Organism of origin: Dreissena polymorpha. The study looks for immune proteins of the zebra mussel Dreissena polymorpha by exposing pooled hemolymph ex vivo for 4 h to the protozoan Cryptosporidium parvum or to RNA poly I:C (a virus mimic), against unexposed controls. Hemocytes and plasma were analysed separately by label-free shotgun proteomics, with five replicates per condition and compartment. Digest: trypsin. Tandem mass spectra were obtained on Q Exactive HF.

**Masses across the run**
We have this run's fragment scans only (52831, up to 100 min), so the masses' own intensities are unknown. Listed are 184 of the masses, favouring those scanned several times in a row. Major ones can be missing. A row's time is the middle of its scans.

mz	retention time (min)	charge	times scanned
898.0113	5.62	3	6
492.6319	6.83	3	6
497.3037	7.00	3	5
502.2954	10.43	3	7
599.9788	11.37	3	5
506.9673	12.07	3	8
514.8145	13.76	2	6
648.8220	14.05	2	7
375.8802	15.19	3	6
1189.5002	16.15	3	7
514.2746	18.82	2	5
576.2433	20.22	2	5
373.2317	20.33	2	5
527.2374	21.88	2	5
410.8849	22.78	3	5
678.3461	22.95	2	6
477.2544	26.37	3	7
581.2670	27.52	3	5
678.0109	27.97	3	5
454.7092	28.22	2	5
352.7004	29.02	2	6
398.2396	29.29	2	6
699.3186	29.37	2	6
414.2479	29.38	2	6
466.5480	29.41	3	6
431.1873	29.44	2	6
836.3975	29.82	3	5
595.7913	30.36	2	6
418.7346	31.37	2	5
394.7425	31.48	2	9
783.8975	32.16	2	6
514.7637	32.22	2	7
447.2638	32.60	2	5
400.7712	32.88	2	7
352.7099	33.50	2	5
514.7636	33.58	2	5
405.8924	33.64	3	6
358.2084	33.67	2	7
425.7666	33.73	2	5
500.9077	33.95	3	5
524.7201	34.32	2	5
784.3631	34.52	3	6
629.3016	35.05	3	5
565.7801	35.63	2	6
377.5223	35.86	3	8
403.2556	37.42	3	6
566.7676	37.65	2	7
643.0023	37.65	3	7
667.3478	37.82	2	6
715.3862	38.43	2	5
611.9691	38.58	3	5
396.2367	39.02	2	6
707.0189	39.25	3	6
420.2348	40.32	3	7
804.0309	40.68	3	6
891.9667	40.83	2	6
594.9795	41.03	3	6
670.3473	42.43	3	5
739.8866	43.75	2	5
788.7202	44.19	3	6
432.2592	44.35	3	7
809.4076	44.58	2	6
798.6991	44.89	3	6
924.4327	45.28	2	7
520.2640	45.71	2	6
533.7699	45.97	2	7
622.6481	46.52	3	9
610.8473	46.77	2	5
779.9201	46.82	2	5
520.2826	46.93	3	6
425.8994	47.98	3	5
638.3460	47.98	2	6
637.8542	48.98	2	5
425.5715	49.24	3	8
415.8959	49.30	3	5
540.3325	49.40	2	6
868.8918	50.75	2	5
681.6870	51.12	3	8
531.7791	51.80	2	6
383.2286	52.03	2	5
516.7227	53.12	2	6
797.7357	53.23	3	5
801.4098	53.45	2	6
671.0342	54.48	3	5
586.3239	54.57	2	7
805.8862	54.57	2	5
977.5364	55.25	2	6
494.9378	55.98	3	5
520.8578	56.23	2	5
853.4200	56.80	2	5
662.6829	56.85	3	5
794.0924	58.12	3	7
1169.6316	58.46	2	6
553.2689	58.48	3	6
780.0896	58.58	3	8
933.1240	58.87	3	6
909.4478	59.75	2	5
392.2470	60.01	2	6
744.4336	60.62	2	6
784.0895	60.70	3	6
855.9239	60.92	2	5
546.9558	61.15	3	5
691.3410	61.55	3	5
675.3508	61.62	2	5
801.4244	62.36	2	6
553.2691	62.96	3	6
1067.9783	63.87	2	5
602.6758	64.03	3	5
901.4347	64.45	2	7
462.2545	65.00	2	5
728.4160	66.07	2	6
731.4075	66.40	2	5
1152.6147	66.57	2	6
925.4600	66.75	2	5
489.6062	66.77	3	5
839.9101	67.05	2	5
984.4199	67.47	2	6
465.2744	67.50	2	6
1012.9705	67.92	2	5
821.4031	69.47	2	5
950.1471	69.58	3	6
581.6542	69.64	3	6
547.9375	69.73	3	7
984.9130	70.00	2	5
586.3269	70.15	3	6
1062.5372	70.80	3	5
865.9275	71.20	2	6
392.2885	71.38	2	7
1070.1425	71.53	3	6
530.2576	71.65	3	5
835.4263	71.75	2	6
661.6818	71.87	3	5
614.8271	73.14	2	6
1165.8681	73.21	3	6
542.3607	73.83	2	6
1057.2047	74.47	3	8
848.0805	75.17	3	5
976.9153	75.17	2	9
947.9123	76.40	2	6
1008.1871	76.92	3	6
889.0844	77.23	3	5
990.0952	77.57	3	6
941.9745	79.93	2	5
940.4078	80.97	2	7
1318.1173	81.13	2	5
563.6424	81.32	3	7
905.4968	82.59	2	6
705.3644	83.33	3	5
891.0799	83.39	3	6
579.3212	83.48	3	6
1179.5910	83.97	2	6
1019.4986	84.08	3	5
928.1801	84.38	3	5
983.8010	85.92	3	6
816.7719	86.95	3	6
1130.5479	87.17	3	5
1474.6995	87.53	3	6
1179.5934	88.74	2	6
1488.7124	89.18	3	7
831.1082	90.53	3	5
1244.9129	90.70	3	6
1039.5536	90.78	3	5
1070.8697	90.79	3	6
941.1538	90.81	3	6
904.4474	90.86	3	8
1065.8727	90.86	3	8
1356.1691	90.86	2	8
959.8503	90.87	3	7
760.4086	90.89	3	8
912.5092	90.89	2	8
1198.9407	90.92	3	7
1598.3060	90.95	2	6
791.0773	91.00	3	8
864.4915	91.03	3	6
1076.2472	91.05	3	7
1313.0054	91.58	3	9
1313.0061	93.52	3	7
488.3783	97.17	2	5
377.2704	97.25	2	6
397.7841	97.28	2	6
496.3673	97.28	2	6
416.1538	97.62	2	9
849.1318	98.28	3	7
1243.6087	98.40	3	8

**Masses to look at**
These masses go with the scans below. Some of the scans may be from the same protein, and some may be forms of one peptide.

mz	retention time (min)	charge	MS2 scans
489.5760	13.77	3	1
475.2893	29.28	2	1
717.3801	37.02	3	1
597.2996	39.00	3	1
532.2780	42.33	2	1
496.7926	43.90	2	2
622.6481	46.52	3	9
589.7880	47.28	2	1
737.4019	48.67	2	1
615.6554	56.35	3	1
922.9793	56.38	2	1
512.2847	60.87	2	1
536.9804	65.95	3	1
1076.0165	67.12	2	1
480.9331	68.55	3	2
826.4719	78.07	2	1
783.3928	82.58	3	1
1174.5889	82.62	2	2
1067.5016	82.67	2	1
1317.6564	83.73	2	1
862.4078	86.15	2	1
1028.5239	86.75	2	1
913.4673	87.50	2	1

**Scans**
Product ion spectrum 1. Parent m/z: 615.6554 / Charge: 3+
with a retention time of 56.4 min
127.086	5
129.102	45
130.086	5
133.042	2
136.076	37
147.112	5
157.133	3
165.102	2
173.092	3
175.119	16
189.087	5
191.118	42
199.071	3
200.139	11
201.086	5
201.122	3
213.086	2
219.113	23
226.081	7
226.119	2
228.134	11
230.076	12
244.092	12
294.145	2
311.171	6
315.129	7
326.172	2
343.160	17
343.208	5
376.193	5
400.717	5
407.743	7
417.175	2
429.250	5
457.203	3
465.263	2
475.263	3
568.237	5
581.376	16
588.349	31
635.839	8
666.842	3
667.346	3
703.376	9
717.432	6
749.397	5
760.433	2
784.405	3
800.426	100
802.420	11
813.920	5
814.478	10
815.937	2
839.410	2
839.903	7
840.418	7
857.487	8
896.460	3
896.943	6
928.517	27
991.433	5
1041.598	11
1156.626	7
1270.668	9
Labelled peaks: 175.119 y1+ +R | 376.193 y3+ +NS | 475.263 y4+ +V | 588.349 y5+ +L | 703.376 y6+ +D | 800.426 y7+ +P | 400.717 y7++ | 928.517 y8+ +K | 1041.598 y9+ +I | 1156.626 y10+ +D | 1270.668 y11+ +N | 635.839 y11++ | 749.397 y13++ +NI | 813.920 y14++ +E | 219.113 b2+ +FA | 191.118 a2+ | 173.092 internal AE-CO | 200.139 internal NI-CO | 201.086 internal AE | 213.086 internal PD | 226.081 internal EN-H2O | 228.134 internal NI | 230.076 internal ND | 244.092 internal EN | 315.129 internal AEN | 326.172 internal PDL | 343.160 internal IND | 457.203 internal NIND
Call: FAENINDIKPDLVNSR (high)
From: Diaphanous (DPMN_113377, A0A9D4KIK3)

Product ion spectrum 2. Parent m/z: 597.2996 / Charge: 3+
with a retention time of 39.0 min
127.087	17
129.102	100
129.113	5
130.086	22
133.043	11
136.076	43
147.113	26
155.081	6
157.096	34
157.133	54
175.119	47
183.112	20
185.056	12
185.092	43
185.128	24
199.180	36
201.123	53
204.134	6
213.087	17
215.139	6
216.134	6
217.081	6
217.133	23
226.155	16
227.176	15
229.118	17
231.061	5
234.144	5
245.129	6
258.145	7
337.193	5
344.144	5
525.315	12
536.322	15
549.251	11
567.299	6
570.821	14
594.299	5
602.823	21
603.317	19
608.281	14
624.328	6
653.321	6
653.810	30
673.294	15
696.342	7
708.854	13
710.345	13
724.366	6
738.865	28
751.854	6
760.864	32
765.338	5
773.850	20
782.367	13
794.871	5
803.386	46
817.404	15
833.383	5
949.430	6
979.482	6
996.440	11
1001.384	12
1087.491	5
Labelled peaks: 175.119 y1+ +R | 653.810 y11++ | 738.865 y13++ +GI | 803.386 y14++ +E | 185.128 b2+ +AL | 1087.491 y9-NH3+ | 794.871 y14-NH3++ | 157.133 a2+ | 129.113 immonium R | 133.043 immonium C(cam)
Call: ALEGITTC[+57.0215]GEIRGQER (fairly high)
From: Diaphanous (DPMN_113377, A0A9D4KIK3)

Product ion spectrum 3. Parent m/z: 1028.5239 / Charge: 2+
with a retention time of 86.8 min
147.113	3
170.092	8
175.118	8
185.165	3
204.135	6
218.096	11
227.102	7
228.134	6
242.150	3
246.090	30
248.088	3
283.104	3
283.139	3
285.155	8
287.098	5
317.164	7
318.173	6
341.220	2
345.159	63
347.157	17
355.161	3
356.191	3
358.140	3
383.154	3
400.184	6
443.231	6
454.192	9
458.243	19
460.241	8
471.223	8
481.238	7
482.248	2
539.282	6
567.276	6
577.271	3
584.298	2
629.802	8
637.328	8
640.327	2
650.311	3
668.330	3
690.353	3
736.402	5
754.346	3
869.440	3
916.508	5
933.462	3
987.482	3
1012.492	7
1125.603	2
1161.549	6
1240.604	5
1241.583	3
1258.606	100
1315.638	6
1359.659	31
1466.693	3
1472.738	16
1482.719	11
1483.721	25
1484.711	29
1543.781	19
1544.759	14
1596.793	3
Labelled peaks: 175.118 y1+ +R | 577.271 y4+ +SWE | 690.353 y5+ +L | 933.462 y7+ +GW | 1161.549 y9+ +PM | 1258.606 y10+ +P | 629.802 y10++ | 1359.659 y11+ +T | 1472.738 y12+ +L | 1543.781 y13+ +A | 400.184 b4+ | 584.298 b6+ +LA | 1240.604 y10-H2O+ | 1241.583 y10-NH3+ | 383.154 b4-NH3+ | 567.276 b6-NH3+ | 242.150 internal GLA | 285.155 internal NGL | 287.098 internal DNG | 356.191 internal NGLA
Call: LDNGLALTPPMGWLSWER (high)
From: Uncharacterized protein (DPMN_113979, A0A9D4KJB0)

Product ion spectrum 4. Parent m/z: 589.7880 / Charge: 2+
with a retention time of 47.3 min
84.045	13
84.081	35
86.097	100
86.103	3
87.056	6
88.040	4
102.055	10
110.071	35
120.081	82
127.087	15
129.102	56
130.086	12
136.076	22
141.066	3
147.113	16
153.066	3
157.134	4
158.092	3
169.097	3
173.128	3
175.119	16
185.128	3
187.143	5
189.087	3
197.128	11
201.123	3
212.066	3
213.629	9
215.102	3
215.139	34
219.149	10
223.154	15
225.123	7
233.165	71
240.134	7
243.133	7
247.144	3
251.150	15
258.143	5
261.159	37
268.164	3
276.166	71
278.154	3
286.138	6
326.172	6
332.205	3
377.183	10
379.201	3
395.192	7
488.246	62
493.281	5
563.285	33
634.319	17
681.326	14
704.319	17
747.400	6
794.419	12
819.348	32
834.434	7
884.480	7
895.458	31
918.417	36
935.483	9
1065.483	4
Labelled peaks: 175.119 y1+ +R | 276.166 y2+ +T | 488.246 y4+ +PD | 704.319 y6+ +TD | 819.348 y7+ +D | 918.417 y8+ +V | 1065.483 y9+ +F | 261.159 b2+ +LF | 158.092 y1-NH3+ | 233.165 a2+ | 215.102 internal VD | 219.149 internal FV-CO | 247.144 internal FV | 86.097 immonium L/I | 88.040 immonium D | 120.081 immonium F
Call: LFVDTDPDTR (high)
From: uridine/cytidine kinase (DPMN_154481, A0A9D4J9Y5)

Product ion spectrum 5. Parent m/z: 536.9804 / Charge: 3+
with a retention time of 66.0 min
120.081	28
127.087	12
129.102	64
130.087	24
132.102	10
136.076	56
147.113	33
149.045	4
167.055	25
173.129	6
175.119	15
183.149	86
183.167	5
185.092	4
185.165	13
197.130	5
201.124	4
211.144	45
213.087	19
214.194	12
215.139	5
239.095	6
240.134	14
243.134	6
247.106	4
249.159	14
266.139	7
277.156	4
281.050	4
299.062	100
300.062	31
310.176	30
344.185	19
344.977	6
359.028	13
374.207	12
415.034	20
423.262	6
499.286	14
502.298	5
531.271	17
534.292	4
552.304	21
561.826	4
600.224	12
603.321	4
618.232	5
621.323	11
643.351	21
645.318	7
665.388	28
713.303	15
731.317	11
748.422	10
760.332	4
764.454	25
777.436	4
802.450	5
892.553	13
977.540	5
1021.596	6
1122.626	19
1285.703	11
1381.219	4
Labelled peaks: 147.113 y1+ +K | 310.176 y2+ +Y | 423.262 y3+ +L | 552.304 y4+ +E | 665.388 y5+ +I | 764.454 y6+ +V | 892.553 y7+ +K | 1021.596 y8+ +E | 1122.626 y9+ +T | 561.826 y9++ | 1285.703 y10+ +Y | 643.351 y10++ | 748.422 y12++ +PI | 499.286 y12+++ | 211.144 b2+ +LP | 129.102 y1-H2O+ | 130.087 y1-NH3+ | 534.292 y4-H2O+ | 502.298 y8-H2O++ | 183.149 a2+ | 215.139 internal IE-CO | 243.134 internal IE | 249.159 internal IY-CO | 277.156 internal IY | 374.207 internal PIY | 136.076 immonium Y
Call: LPIYTEKVIELYK (high)
From: Myosin motor domain-containing protein (DPMN_026642, A0A9D4RDQ0)

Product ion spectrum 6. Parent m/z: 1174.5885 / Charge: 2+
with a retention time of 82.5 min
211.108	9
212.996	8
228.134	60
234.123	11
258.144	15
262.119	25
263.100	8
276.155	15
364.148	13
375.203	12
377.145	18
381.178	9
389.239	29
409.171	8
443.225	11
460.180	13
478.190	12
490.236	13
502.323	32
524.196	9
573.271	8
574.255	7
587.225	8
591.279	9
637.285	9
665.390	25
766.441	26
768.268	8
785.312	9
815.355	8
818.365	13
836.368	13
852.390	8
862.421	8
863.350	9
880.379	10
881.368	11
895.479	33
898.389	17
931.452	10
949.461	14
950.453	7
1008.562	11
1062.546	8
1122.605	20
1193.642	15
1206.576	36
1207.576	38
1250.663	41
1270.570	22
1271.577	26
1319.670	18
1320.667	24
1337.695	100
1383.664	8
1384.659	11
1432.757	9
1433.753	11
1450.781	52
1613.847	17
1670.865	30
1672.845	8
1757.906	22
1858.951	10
Labelled peaks: 276.155 y2+ +EK | 389.239 y3+ +L | 502.323 y4+ +L | 665.390 y5+ +Y | 766.441 y6+ +T | 895.479 y7+ +E | 1008.562 y8+ +I | 1122.605 y9+ +N | 1193.642 y10+ +A | 1250.663 y11+ +G | 1337.695 y12+ +S | 1450.781 y13+ +I | 1613.847 y14+ +Y | 1670.865 y15+ +G | 1757.906 y16+ +S | 1858.951 y17+ +T | 228.134 b2+ +IN | 375.203 b3+ +F | 591.279 b5+ +DT | 898.389 b8+ +SGY | 258.144 y2-H2O+ | 1320.667 y12-NH3+ | 1432.757 y13-H2O+ | 1433.753 y13-NH3+ | 211.108 b2-NH3+ | 573.271 b5-H2O+ | 574.255 b5-NH3+ | 880.379 b8-H2O+ | 881.368 b8-NH3+ | 234.123 internal NF-CO | 262.119 internal NF | 364.148 internal FDT | 377.145 internal NFD | 409.171 internal TSGY | 478.190 internal NFDT
Call: INFDTSGYISGANIETYLLEK (high)
From: Myosin motor domain-containing protein (DPMN_026642, A0A9D4RDQ0)

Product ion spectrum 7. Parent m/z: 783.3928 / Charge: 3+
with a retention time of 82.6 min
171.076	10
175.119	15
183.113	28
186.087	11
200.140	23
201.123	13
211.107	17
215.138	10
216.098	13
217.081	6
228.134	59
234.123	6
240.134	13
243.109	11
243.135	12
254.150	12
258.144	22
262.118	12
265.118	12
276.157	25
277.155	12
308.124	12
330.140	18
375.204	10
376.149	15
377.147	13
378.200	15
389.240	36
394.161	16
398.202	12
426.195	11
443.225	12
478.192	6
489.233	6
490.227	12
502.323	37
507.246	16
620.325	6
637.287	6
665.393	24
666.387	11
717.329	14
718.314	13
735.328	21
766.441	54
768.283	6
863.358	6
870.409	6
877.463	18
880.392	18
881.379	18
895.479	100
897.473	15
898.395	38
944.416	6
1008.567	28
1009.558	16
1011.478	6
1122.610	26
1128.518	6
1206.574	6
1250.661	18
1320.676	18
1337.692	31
Same neutral mass as scan 6, at another charge and at about the same time. Shared peaks include that scan's y4+, y5+, y6+, y7+, y8+, y9+, y11+ and y12+.
Labelled peaks: 276.157 y2+ +EK | 389.240 y3+ +L | 502.323 y4+ +L | 665.393 y5+ +Y | 766.441 y6+ +T | 895.479 y7+ +E | 1008.567 y8+ +I | 1122.610 y9+ +N | 1250.661 y11+ +GA | 1337.692 y12+ +S | 228.134 b2+ +IN | 375.204 b3+ +F | 490.227 b4+ +D | 735.328 b7+ +TSG | 898.395 b8+ +Y | 1011.478 b9+ +I | 258.144 y2-H2O+ | 877.463 y7-H2O+ | 1320.676 y12-NH3+ | 211.107 b2-NH3+ | 717.329 b7-H2O+ | 718.314 b7-NH3+ | 880.392 b8-H2O+ | 881.379 b8-NH3+ | 200.140 a2+ | 183.113 internal IS-H2O | 186.087 internal AN | 201.123 internal IS | 215.138 internal IE-CO | 216.098 internal SGA | 217.081 internal DT | 234.123 internal NF-CO | 243.109 internal GAN | 243.135 internal IE | 262.118 internal NF | 265.118 internal TY | 277.155 internal YI | 308.124 internal SGY | 330.140 internal SGAN | 376.149 internal ETY-H2O | 377.147 internal NFD | 378.200 internal TYL | 394.161 internal ETY | 478.192 internal NFDT | 507.246 internal IETY
Call: INFDTSGYISGANIETYLLEK (high)
From: Myosin motor domain-containing protein (DPMN_026642, A0A9D4RDQ0)

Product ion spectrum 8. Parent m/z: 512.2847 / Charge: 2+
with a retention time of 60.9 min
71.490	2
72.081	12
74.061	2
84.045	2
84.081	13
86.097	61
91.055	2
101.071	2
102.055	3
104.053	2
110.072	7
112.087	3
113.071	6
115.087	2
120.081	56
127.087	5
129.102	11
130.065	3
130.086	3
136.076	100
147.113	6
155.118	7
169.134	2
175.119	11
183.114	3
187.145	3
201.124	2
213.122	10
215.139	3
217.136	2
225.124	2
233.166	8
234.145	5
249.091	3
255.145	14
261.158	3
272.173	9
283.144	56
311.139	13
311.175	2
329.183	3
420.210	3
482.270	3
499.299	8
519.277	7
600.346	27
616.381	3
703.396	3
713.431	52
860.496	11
Labelled peaks: 175.119 y1+ +R | 272.173 y2+ +P | 499.299 y4+ +NL | 600.346 y5+ +T | 713.431 y6+ +L | 860.496 y7+ +F | 311.139 b2+ +YF | 255.145 y2-NH3+ | 482.270 y4-NH3+ | 283.144 a2+ | 187.145 internal LT-CO | 215.139 internal LT | 233.166 internal FL-CO | 261.158 internal FL | 329.183 internal LTN | 74.061 immonium T | 86.097 immonium L/I | 112.087 immonium R-NH3 | 120.081 immonium F | 136.076 immonium Y
Call: YFLTNLPR (high)
From: Uncharacterized protein (DPMN_025220, A0A9D4LR08)

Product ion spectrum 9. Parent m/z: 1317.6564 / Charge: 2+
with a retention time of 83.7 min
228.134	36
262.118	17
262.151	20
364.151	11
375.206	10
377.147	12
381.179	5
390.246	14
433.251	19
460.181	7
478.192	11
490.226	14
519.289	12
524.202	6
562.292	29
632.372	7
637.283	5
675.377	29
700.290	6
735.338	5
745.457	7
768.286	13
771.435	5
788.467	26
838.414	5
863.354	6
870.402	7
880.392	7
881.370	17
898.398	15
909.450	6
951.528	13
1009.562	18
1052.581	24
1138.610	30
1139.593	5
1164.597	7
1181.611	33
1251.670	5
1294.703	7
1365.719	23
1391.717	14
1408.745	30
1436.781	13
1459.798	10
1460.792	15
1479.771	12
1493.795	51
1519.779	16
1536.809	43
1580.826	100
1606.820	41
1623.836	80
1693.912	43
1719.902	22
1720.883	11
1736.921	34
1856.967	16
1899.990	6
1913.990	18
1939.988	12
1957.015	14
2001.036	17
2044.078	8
Relative to scan 6, the neutral mass is about 286.14 Da heavier. Recurring here: scan 6's b2+, b3+ and b8+. Moved by the same mass: scan 6's y2+ to 562.292 (y4+ here), y3+ to 675.377 (y5+ here), y4+ to 788.467 (y6+ here), y5+ to 951.528 (y7+ here), y6+ to 1052.581 (y8+ here).
Labelled peaks: 262.151 y2+ +SR | 433.251 y3+ +K[+43.0058] | 562.292 y4+ +E | 675.377 y5+ +L | 788.467 y6+ +L | 951.528 y7+ +Y | 1052.581 y8+ +T | 1181.611 y9+ +E | 1294.703 y10+ +I | 1408.745 y11+ +N | 1479.771 y12+ +A | 1536.809 y13+ +G | 1623.836 y14+ +S | 1736.921 y15+ +I | 1899.990 y16+ +Y | 1957.015 y17+ +G | 228.134 b2+ +IN | 375.206 b3+ +F | 490.226 b4+ +D | 735.338 b7+ +TSG | 898.398 b8+ +Y | 771.435 y6-NH3+ | 1164.597 y9-NH3+ | 1391.717 y11-NH3+ | 1519.779 y13-NH3+ | 1606.820 y14-NH3+ | 1719.902 y15-NH3+ | 1939.988 y17-NH3+ | 880.392 b8-H2O+ | 881.370 b8-NH3+ | 870.402 a8+ | 262.118 internal NF | 364.151 internal FDT | 377.147 internal NFD | 478.192 internal NFDT
Call: INFDTSGYISGANIETYLLEK[+43.0058]SR (medium)
From: Myosin motor domain-containing protein (DPMN_026642, A0A9D4RDQ0), if the peptide is right

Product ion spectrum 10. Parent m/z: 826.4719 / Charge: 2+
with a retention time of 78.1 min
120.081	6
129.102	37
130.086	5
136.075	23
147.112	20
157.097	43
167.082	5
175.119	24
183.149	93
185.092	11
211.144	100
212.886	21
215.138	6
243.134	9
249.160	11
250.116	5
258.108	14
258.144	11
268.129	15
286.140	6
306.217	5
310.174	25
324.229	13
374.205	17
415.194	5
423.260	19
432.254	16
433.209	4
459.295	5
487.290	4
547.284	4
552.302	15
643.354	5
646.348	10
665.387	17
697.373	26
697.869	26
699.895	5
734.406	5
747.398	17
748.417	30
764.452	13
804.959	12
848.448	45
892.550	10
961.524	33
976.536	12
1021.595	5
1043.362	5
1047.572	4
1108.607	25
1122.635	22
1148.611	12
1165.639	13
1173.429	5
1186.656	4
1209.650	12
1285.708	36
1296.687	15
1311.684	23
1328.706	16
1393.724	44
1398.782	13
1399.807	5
Labelled peaks: no ion series assigned
Call: none found

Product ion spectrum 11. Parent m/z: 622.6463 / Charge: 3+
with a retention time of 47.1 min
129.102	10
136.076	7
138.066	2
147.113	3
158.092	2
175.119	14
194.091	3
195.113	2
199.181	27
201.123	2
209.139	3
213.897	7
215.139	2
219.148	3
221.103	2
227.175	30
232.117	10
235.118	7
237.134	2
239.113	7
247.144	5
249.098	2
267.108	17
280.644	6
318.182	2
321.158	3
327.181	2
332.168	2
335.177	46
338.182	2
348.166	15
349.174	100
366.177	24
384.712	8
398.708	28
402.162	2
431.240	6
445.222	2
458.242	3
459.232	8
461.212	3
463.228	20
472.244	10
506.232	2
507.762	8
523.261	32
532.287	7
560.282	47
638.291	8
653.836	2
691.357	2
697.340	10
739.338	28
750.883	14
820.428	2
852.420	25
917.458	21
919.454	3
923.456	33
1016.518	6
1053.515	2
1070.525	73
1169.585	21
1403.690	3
Labelled peaks: 175.119 y1+ +R | 338.182 y2+ +Y | 523.261 y4+ +NA | 638.291 y5+ +D | 739.338 y6+ +T | 852.420 y7+ +I | 923.456 y8+ +A | 1070.525 y9+ +F | 1169.585 y10+ +V | 653.836 y11++ +H | 750.883 y13++ +PP | 267.108 b2+ +HE | 366.177 b3+ +V | 463.228 b4+ +P | 232.117 b4++ | 560.282 b5+ +P | 280.644 b5++ | 697.340 b6+ +H | 349.174 b6++ | 398.708 b7++ +V | 472.244 b8++ +F | 507.762 b9++ +A | 158.092 y1-NH3+ | 321.158 y2-NH3+ | 506.232 y4-NH3+ | 249.098 b2-H2O+ | 348.166 b3-H2O+ | 445.222 b4-H2O+ | 239.113 a2+ | 532.287 a5+ | 195.113 internal PP | 209.139 internal HV-CO | 215.139 internal IT | 219.148 internal VF-CO | 235.118 internal PH | 237.134 internal HV | 247.144 internal VF | 318.182 internal VFA | 402.162 internal TDNA | 431.240 internal VPPH | 136.076 immonium Y
Call: HEVPPHVFAITDNAYR (high)
From: Myosin motor domain-containing protein (DPMN_026642, A0A9D4RDQ0)

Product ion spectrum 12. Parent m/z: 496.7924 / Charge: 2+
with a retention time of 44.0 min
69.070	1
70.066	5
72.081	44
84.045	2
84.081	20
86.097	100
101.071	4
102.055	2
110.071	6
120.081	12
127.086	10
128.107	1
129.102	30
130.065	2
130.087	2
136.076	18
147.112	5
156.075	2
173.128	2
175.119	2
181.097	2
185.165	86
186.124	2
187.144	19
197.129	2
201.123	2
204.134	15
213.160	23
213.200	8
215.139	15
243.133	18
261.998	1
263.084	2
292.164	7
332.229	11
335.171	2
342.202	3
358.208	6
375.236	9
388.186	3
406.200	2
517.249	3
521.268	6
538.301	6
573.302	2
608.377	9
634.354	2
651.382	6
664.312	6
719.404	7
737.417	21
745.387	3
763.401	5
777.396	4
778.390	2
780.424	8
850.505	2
Labelled peaks: 147.112 y1+ +K | 204.134 y2+ +G | 375.236 y3+ +K[+43.0058] | 538.301 y4+ +Y | 651.382 y5+ +L | 780.424 y6+ +E | 213.160 b2+ +VI | 342.202 b3+ +E | 129.102 y1-H2O+ | 130.087 y1-NH3+ | 186.124 y2-H2O+ | 358.208 y3-NH3+ | 521.268 y4-NH3+ | 634.354 y5-NH3+ | 763.401 y6-NH3+ | 185.165 a2+ | 215.139 internal IE-CO | 243.133 internal IE | 335.171 internal YK[+43.0058] | 388.186 internal ELY-H2O | 406.200 internal ELY | 72.081 immonium V | 84.045 immonium E-H2O | 84.081 immonium K-NH3 | 86.097 immonium L/I | 102.055 immonium E | 136.076 immonium Y
Call: VIELYK[+43.0058]GK (fairly high)
From: Myosin motor domain-containing protein (DPMN_026642, A0A9D4RDQ0)

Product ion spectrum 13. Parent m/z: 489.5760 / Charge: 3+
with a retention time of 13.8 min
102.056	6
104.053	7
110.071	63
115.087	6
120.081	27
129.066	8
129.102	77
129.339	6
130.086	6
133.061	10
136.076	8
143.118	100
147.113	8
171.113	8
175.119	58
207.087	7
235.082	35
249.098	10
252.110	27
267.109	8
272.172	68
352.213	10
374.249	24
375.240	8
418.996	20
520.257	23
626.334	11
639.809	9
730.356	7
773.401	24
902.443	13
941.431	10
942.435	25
Labelled peaks: 175.119 y1+ +R | 374.249 y3+ +KA | 626.334 y5+ +HD | 773.401 y6+ +F | 902.443 y7+ +E | 520.257 y8++ +H | 171.113 b2+ +GI | 143.118 a2+ | 249.098 internal HE-H2O | 267.109 internal HE | 102.056 immonium E | 110.071 immonium H | 120.081 immonium F
Call: GIEQHEFHDKAR (high)
From: Ragulator complex protein LAMTOR1 (DPMN_114457, A0A9D4KK56)

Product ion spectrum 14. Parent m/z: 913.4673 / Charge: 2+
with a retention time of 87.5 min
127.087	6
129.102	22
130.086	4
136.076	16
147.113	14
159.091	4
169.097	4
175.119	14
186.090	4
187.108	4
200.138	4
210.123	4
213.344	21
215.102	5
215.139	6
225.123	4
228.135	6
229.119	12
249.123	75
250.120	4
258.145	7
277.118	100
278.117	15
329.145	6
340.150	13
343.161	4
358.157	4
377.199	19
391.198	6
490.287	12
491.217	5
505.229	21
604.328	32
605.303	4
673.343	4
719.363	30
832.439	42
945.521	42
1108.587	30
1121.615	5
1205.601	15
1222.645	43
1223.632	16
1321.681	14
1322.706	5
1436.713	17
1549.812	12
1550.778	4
Labelled peaks: 147.113 y1+ +K | 377.199 y3+ +TE | 490.287 y4+ +L | 604.328 y5+ +N | 719.363 y6+ +D | 832.439 y7+ +L | 945.521 y8+ +L | 1108.587 y9+ +Y | 1222.645 y10+ +N | 1321.681 y11+ +V | 1436.713 y12+ +D | 1549.812 y13+ +I | 277.118 b2+ +FE | 505.229 b4+ +ID | 1550.778 b13+ | 129.102 y1-H2O+ | 130.086 y1-NH3+ | 258.145 y2-H2O+ | 1205.601 y10-NH3+ | 249.123 a2+ | 187.108 internal DV-CO | 200.138 internal NL-CO | 215.102 internal DV | 215.139 internal LT | 228.135 internal NL | 229.119 internal ID | 329.145 internal DVN | 343.161 internal LDN | 391.198 internal NYL | 136.076 immonium Y
Call: FEIDVNYLLDNLTEK (high)
From: Diaphanous (DPMN_113377, A0A9D4KIK3)

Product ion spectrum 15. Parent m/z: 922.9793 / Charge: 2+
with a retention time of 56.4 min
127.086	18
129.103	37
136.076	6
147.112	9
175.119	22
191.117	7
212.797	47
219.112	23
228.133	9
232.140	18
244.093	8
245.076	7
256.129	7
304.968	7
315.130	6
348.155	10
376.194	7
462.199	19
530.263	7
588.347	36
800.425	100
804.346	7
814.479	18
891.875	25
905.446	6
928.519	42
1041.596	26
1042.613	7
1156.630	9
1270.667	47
The same neutral mass as scan 1, at another charge and at about the same time. Shared peaks include scan 1's y1+, y3+, y5+, y7+, y8+, y9+, y10+ and y11+.
Labelled peaks: 175.119 y1+ +R | 376.194 y3+ +NS | 588.347 y5+ +LV | 800.425 y7+ +PD | 928.519 y8+ +K | 1041.596 y9+ +I | 1156.630 y10+ +D | 1270.667 y11+ +N | 219.112 b2+ +FA | 348.155 b3+ +E | 462.199 b4+ +N | 804.346 b7+ +IND | 191.117 a2+ | 228.133 internal NI | 244.093 internal EN | 315.130 internal AEN
Call: FAENINDIKPDLVNSR (high)
From: Diaphanous (DPMN_113377, A0A9D4KIK3)

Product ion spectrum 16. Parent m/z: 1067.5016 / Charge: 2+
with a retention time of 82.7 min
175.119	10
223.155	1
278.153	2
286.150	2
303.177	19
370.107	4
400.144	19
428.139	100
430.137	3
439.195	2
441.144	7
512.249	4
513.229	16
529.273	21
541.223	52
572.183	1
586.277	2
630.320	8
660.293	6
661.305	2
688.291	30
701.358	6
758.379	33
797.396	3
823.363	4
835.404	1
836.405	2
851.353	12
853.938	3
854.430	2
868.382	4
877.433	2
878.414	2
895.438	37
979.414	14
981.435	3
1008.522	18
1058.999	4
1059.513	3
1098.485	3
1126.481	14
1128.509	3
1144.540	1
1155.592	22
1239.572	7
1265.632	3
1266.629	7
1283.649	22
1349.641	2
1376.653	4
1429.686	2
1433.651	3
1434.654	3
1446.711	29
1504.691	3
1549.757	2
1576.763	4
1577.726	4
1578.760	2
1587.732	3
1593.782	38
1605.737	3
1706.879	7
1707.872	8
Labelled peaks: 175.119 y1+ +R | 303.177 y2+ +Q | 529.273 y4+ +PE | 630.320 y5+ +T | 701.358 y6+ +A | 758.379 y7+ +G | 895.438 y8+ +H | 1008.522 y9+ +L | 1155.592 y10+ +F | 1283.649 y11+ +Q | 1446.711 y12+ +Y | 1593.782 y13+ +F | 797.396 y13++ | 1706.879 y14+ +I | 853.938 y14++ | 428.139 b3+ +C[+39.9949]FH | 541.223 b4+ +I | 688.291 b5+ +F | 851.353 b6+ +Y | 979.414 b7+ +Q | 1126.481 b8+ +F | 1239.572 b9+ +L | 1433.651 b11+ +HG | 1504.691 b12+ +A | 1605.737 b13+ +T | 286.150 y2-NH3+ | 512.249 y4-NH3+ | 877.433 y8-H2O+ | 878.414 y8-NH3+ | 1265.632 y11-H2O+ | 1266.629 y11-NH3+ | 1429.686 y12-NH3+ | 1576.763 y13-NH3+ | 1587.732 b13-H2O+ | 400.144 a3+ | 513.229 a4+ | 660.293 a5+ | 823.363 a6+ | 1098.485 a8+ | 1577.726 a13+ | 439.195 internal FYQ | 1434.654 b11+ M+1 | 1707.872 y14+ M+1
Call: C[+39.9949]FHIFYQFLHGATPEQR (medium)
From: Myosin motor domain-containing protein (DPMN_026642, A0A9D4RDQ0), if the peptide is right

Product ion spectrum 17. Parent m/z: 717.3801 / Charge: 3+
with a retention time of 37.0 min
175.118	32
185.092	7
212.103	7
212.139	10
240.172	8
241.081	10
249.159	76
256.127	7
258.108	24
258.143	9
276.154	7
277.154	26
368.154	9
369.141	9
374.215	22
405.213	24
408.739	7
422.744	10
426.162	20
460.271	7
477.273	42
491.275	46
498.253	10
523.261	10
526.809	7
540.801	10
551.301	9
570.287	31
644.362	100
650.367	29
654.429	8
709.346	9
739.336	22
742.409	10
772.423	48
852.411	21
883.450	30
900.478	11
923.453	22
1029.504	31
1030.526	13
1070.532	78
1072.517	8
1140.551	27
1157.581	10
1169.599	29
Relative to scan 11, the neutral mass is about 284.20 Da heavier. The peaks in common include that scan's y1+, y4+, y6+, y7+, y8+, y9+ and y10+. Moved by the same mass, divided by the ion's charge: that scan's b2+ to 551.301 (b4+ here), b3+ to 650.367 (b5+ here), b4++ to 374.215 (b6++ here), b5++ to 422.744 (b7++ here), b6++ to 491.275 (b8++ here).
Labelled peaks: 175.118 y1+ +R | 523.261 y4+ +NAY | 739.336 y6+ +TD | 852.411 y7+ +I | 923.453 y8+ +A | 1070.532 y9+ +F | 1169.599 y10+ +V | 551.301 b4+ | 276.154 b4++ | 650.367 b5+ +V | 374.215 b6++ +P | 422.744 b7++ +P | 491.275 b8++ +H | 540.801 b9++ +V
Call: KRHEVPPHVFAITDNAYR (high)
From: Myosin motor domain-containing protein (DPMN_026642, A0A9D4RDQ0)
Probably co-isolated: YIQEQGAPSALEK (2+, m/z 717.37): 277.154 b2+ | 405.213 b3+ | 460.271 y4+ | 644.362 y6+ | 772.423 y8+ | 900.478 y9+ | 1157.581 y11+

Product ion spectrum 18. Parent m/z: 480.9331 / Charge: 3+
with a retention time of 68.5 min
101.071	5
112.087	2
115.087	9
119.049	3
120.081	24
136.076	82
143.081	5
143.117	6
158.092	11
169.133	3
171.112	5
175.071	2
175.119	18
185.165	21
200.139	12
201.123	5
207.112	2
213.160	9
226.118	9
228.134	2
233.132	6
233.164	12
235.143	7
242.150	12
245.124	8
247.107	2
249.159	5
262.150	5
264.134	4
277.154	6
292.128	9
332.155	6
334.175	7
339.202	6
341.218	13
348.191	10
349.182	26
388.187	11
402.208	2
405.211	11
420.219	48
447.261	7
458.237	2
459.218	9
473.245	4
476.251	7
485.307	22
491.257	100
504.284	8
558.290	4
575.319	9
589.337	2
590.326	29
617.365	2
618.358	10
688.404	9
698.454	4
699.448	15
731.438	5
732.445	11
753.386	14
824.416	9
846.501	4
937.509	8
Labelled peaks: 175.119 y1+ +R | 262.150 y2+ +S | 349.182 y3+ +S | 420.219 y4+ +A | 491.257 y5+ +A | 590.326 y6+ +V | 753.386 y7+ +Y | 937.509 y9+ +LA | 213.160 b2+ +VI | 341.218 b3+ +Q | 504.284 b4+ +Y | 617.365 b5+ +L | 688.404 b6+ +A | 158.092 y1-NH3+ | 245.124 y2-NH3+ | 332.155 y3-NH3+ | 402.208 y4-H2O+ | 473.245 y5-H2O+ | 185.165 a2+ | 115.087 internal AA-CO | 143.081 internal AA | 143.117 internal VA-CO | 171.112 internal VA | 175.071 internal SS | 242.150 internal IQ | 249.159 internal YL-CO | 264.134 internal QY-CO | 277.154 internal YL | 292.128 internal QY | 334.175 internal AYV | 348.191 internal YLA | 405.211 internal IQY | 447.261 internal LAYV | 476.251 internal QYLA | 101.071 immonium Q | 112.087 immonium R-NH3 | 136.076 immonium Y
Call: VIQYLAYVAASSR (high)
From: Myosin motor domain-containing protein (DPMN_026642, A0A9D4RDQ0)

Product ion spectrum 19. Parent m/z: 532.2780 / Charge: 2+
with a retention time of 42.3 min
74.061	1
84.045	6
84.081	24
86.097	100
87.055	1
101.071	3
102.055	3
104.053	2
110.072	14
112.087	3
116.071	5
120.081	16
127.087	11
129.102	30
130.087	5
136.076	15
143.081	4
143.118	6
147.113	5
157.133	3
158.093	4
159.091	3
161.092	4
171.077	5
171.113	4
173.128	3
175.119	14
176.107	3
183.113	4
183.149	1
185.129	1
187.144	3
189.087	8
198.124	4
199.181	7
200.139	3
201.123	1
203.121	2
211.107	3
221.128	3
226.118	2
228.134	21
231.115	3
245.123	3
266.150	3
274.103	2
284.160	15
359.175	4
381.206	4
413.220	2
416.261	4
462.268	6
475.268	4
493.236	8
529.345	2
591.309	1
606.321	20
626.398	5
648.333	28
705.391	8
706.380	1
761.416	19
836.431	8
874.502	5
Labelled peaks: 175.119 y1+ +R | 493.236 y5+ | 606.321 y6+ +L | 705.391 y7+ +V | 836.431 y8+ +M | 228.134 b2+ +IN | 359.175 b3+ +M | 158.093 y1-NH3+ | 211.107 b2-NH3+ | 200.139 a2+ | 86.097 immonium L/I | 87.055 immonium N | 104.053 immonium M | 112.087 immonium R-NH3
Call: INMVLSSSGR (fairly high)
From: Ragulator complex protein LAMTOR1 (DPMN_114457, A0A9D4KK56)

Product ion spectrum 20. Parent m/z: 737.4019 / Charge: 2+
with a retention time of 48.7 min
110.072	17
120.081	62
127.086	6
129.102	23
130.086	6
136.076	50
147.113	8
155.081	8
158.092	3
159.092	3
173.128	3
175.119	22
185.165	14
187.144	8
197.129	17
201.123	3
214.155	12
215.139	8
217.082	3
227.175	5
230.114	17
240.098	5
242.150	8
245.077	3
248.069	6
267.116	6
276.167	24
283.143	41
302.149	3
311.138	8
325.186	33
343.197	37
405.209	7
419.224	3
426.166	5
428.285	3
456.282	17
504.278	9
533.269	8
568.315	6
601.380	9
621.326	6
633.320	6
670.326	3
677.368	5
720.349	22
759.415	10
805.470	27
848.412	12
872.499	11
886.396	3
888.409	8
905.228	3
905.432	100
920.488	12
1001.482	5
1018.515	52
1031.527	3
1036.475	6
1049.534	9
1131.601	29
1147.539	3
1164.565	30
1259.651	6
Labelled peaks: 175.119 y1+ +R | 276.167 y2+ +T | 405.209 y3+ +E | 504.278 y4+ +V | 633.320 y5+ +E | 720.349 y6+ +S | 848.412 y7+ +Q | 905.432 y8+ +G | 1018.515 y9+ +L | 1131.601 y10+ +L | 1259.651 y11+ +Q | 215.139 b2+ +IT | 343.197 b3+ +Q | 456.282 b4+ +L | 158.092 y1-NH3+ | 888.409 y8-NH3+ | 1001.482 y9-NH3+ | 621.326 y11-H2O++ | 197.129 b2-H2O+ | 325.186 b3-H2O+ | 187.144 a2+ | 428.285 a4+ | 214.155 internal QL-CO | 217.082 internal SE | 227.175 internal LL | 230.114 internal TQ | 242.150 internal QL
Call: ITQLLGQSEVETR (high)
From: uridine/cytidine kinase (DPMN_154481, A0A9D4J9Y5)

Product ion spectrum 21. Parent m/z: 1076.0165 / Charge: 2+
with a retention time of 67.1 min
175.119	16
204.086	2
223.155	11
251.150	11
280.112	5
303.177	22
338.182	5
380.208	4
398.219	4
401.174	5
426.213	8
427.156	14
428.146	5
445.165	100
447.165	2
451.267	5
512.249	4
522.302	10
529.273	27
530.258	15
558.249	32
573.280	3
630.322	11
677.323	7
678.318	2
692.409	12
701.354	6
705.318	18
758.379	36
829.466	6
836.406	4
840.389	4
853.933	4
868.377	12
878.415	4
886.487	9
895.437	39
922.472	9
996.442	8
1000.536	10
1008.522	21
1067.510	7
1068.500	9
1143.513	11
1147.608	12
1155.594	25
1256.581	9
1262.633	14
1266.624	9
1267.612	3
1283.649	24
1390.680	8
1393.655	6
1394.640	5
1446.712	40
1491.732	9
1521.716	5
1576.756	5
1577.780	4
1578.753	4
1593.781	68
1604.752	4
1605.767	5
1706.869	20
Labelled peaks: 175.119 y1+ +R | 303.177 y2+ +Q | 529.273 y4+ +PE | 630.322 y5+ +T | 701.354 y6+ +A | 758.379 y7+ +G | 895.437 y8+ +H | 1008.522 y9+ +L | 1155.594 y10+ +F | 1283.649 y11+ +Q | 1446.712 y12+ +Y | 1593.781 y13+ +F | 1706.869 y14+ +I | 853.933 y14++ | 922.472 y15++ +H | 445.165 b3+ +C[+57.0215]FH | 558.249 b4+ +I | 705.318 b5+ +F | 868.377 b6+ +Y | 996.442 b7+ +Q | 1143.513 b8+ +F | 1256.581 b9+ +L | 1393.655 b10+ +H | 1521.716 b12+ +GA | 512.249 y4-NH3+ | 878.415 y8-NH3+ | 1266.624 y11-NH3+ | 1576.756 y13-NH3+ | 427.156 b3-H2O+ | 1604.752 b13-H2O+ | 280.112 a2+ | 530.258 a4+ | 677.323 a5+ | 840.389 a6+ | 1067.510 parent-NH3++ | 223.155 internal HI-CO | 251.150 internal HI | 398.219 internal FHI | 1605.767 b13-H2O+ M+1
Call: C[+57.0215]FHIFYQFLHGATPEQR (high)
From: Myosin motor domain-containing protein (DPMN_026642, A0A9D4RDQ0)

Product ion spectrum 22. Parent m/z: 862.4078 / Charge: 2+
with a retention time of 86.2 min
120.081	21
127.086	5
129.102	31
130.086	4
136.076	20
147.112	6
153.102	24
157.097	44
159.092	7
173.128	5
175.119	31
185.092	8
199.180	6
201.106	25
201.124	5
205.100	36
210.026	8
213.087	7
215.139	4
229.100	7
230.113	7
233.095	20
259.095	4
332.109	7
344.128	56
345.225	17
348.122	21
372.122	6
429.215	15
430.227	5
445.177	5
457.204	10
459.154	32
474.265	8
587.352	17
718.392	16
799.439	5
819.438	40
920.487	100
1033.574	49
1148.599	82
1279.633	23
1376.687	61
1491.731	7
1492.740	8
Labelled peaks: 175.119 y1+ +R | 345.225 y3+ +AV | 474.265 y4+ +E | 587.352 y5+ +L | 718.392 y6+ +M | 819.438 y7+ +T | 920.487 y8+ +T | 1033.574 y9+ +I | 1148.599 y10+ +D | 1279.633 y11+ +M | 1376.687 y12+ +P | 1491.731 y13+ +D | 233.095 b2+ +TM | 348.122 b3+ +D | 445.177 b4+ +P | 205.100 a2+ | 185.092 internal DP-CO | 201.106 internal PM-CO | 213.087 internal DP | 215.139 internal IT | 229.100 internal PM | 344.128 internal MDP | 459.154 internal DPMD | 1492.740 y13+ M+1
Call: TMDPMDITTMLEAVR (high)
From: Diaphanous (DPMN_113377, A0A9D4KIK3)

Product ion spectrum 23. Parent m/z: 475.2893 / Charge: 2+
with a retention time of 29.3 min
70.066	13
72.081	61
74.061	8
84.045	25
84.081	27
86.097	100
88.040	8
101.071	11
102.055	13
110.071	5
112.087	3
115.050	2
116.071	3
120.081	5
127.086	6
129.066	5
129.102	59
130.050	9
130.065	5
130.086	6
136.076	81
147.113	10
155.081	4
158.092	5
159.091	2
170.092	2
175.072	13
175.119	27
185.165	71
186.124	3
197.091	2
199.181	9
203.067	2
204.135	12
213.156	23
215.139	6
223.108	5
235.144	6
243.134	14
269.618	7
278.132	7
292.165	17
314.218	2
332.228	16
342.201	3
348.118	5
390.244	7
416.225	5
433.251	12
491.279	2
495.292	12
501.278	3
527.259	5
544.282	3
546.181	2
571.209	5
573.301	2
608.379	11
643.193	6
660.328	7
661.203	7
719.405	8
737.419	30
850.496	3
Relative to scan 12, the neutral mass is about 43.01 Da lighter. Shared peaks include scan 12's b2+, b3+, y1+ and y2+. Shifted by that mass: scan 12's y3+ to 332.228, y4+ to 495.292, y5+ to 608.379, y6+ to 737.419.
Labelled peaks: 147.113 y1+ +K | 204.135 y2+ +G | 332.228 y3+ +K | 495.292 y4+ +Y | 608.379 y5+ +L | 737.419 y6+ +E | 850.496 y7+ +I | 213.156 b2+ +VI | 342.201 b3+ +E | 129.102 y1-H2O+ | 130.086 y1-NH3+ | 186.124 y2-H2O+ | 314.218 y3-H2O+ | 719.405 y6-H2O+ | 185.165 a2+ | 215.139 internal IE-CO | 243.134 internal IE | 292.165 internal YK | 72.081 immonium V | 84.045 immonium E-H2O | 84.081 immonium K-NH3 | 86.097 immonium L/I | 102.055 immonium E | 136.076 immonium Y
Call: VIELYKGK (high)
From: Myosin motor domain-containing protein (DPMN_026642, A0A9D4RDQ0)

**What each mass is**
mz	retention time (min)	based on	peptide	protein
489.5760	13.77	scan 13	GIEQHEFHDKAR	Ragulator complex protein LAMTOR1 (A0A9D4KK56)
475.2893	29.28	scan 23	VIELYKGK	Myosin motor domain-containing protein (A0A9D4RDQ0)
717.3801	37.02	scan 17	KRHEVPPHVFAITDNAYR	Myosin motor domain-containing protein (A0A9D4RDQ0)
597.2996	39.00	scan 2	ALEGITTC[+57.0215]GEIRGQER	Diaphanous (A0A9D4KIK3)
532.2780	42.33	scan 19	INMVLSSSGR	Ragulator complex protein LAMTOR1 (A0A9D4KK56)
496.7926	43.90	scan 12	VIELYK[+43.0058]GK	Myosin motor domain-containing protein (A0A9D4RDQ0)
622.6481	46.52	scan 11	HEVPPHVFAITDNAYR	Myosin motor domain-containing protein (A0A9D4RDQ0)
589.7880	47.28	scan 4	LFVDTDPDTR	uridine/cytidine kinase (A0A9D4J9Y5)
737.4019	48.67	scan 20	ITQLLGQSEVETR	uridine/cytidine kinase (A0A9D4J9Y5)
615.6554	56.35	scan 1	FAENINDIKPDLVNSR	Diaphanous (A0A9D4KIK3)
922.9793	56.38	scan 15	FAENINDIKPDLVNSR	Diaphanous (A0A9D4KIK3)
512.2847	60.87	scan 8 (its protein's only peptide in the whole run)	YFLTNLPR	Uncharacterized protein (A0A9D4LR08) (rests on one peptide)
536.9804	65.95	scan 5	LPIYTEKVIELYK	Myosin motor domain-containing protein (A0A9D4RDQ0)
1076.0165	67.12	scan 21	C[+57.0215]FHIFYQFLHGATPEQR	Myosin motor domain-containing protein (A0A9D4RDQ0)
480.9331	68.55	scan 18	VIQYLAYVAASSR	Myosin motor domain-containing protein (A0A9D4RDQ0)
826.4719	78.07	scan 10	unassigned	-
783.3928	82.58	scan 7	INFDTSGYISGANIETYLLEK	Myosin motor domain-containing protein (A0A9D4RDQ0)
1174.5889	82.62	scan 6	INFDTSGYISGANIETYLLEK	Myosin motor domain-containing protein (A0A9D4RDQ0)
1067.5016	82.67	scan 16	C[+39.9949]FHIFYQFLHGATPEQR (uncertain)	Myosin motor domain-containing protein (A0A9D4RDQ0), if the peptide is right
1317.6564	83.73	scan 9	INFDTSGYISGANIETYLLEK[+43.0058]SR (uncertain)	Myosin motor domain-containing protein (A0A9D4RDQ0), if the peptide is right
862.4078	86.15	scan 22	TMDPMDITTMLEAVR	Diaphanous (A0A9D4KIK3)
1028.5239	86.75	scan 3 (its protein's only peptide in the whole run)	LDNGLALTPPMGWLSWER	Uncharacterized protein (A0A9D4KJB0) (rests on one peptide)
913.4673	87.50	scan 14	FEIDVNYLLDNLTEK	Diaphanous (A0A9D4KIK3)

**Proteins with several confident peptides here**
- Scans 1, 2, 14, 15 and 22: 4 peptides of Diaphanous (DPMN_113377, A0A9D4KIK3). These scans cover residues 383-397, 413-428, 591-605 and 979-994 of its 1213 residues.
- Scans 4 and 20: 2 peptides of uridine/cytidine kinase (DPMN_154481, A0A9D4J9Y5). These scans cover residues 39-51 and 152-161 of its 253 residues.
- Scans 5, 6, 7, 11, 12, 17, 18, 21 and 23: 7 peptides of Myosin motor domain-containing protein (DPMN_026642, A0A9D4RDQ0). These scans cover residues 16-48, 76-88, 149-169 and 181-197 of its 1856 residues. Scans 9 and 16 may belong here too.
- Scans 13 and 19: 2 peptides of Ragulator complex protein LAMTOR1 (DPMN_114457, A0A9D4KK56). These scans cover residues 82-93 and 99-108 of its 169 residues.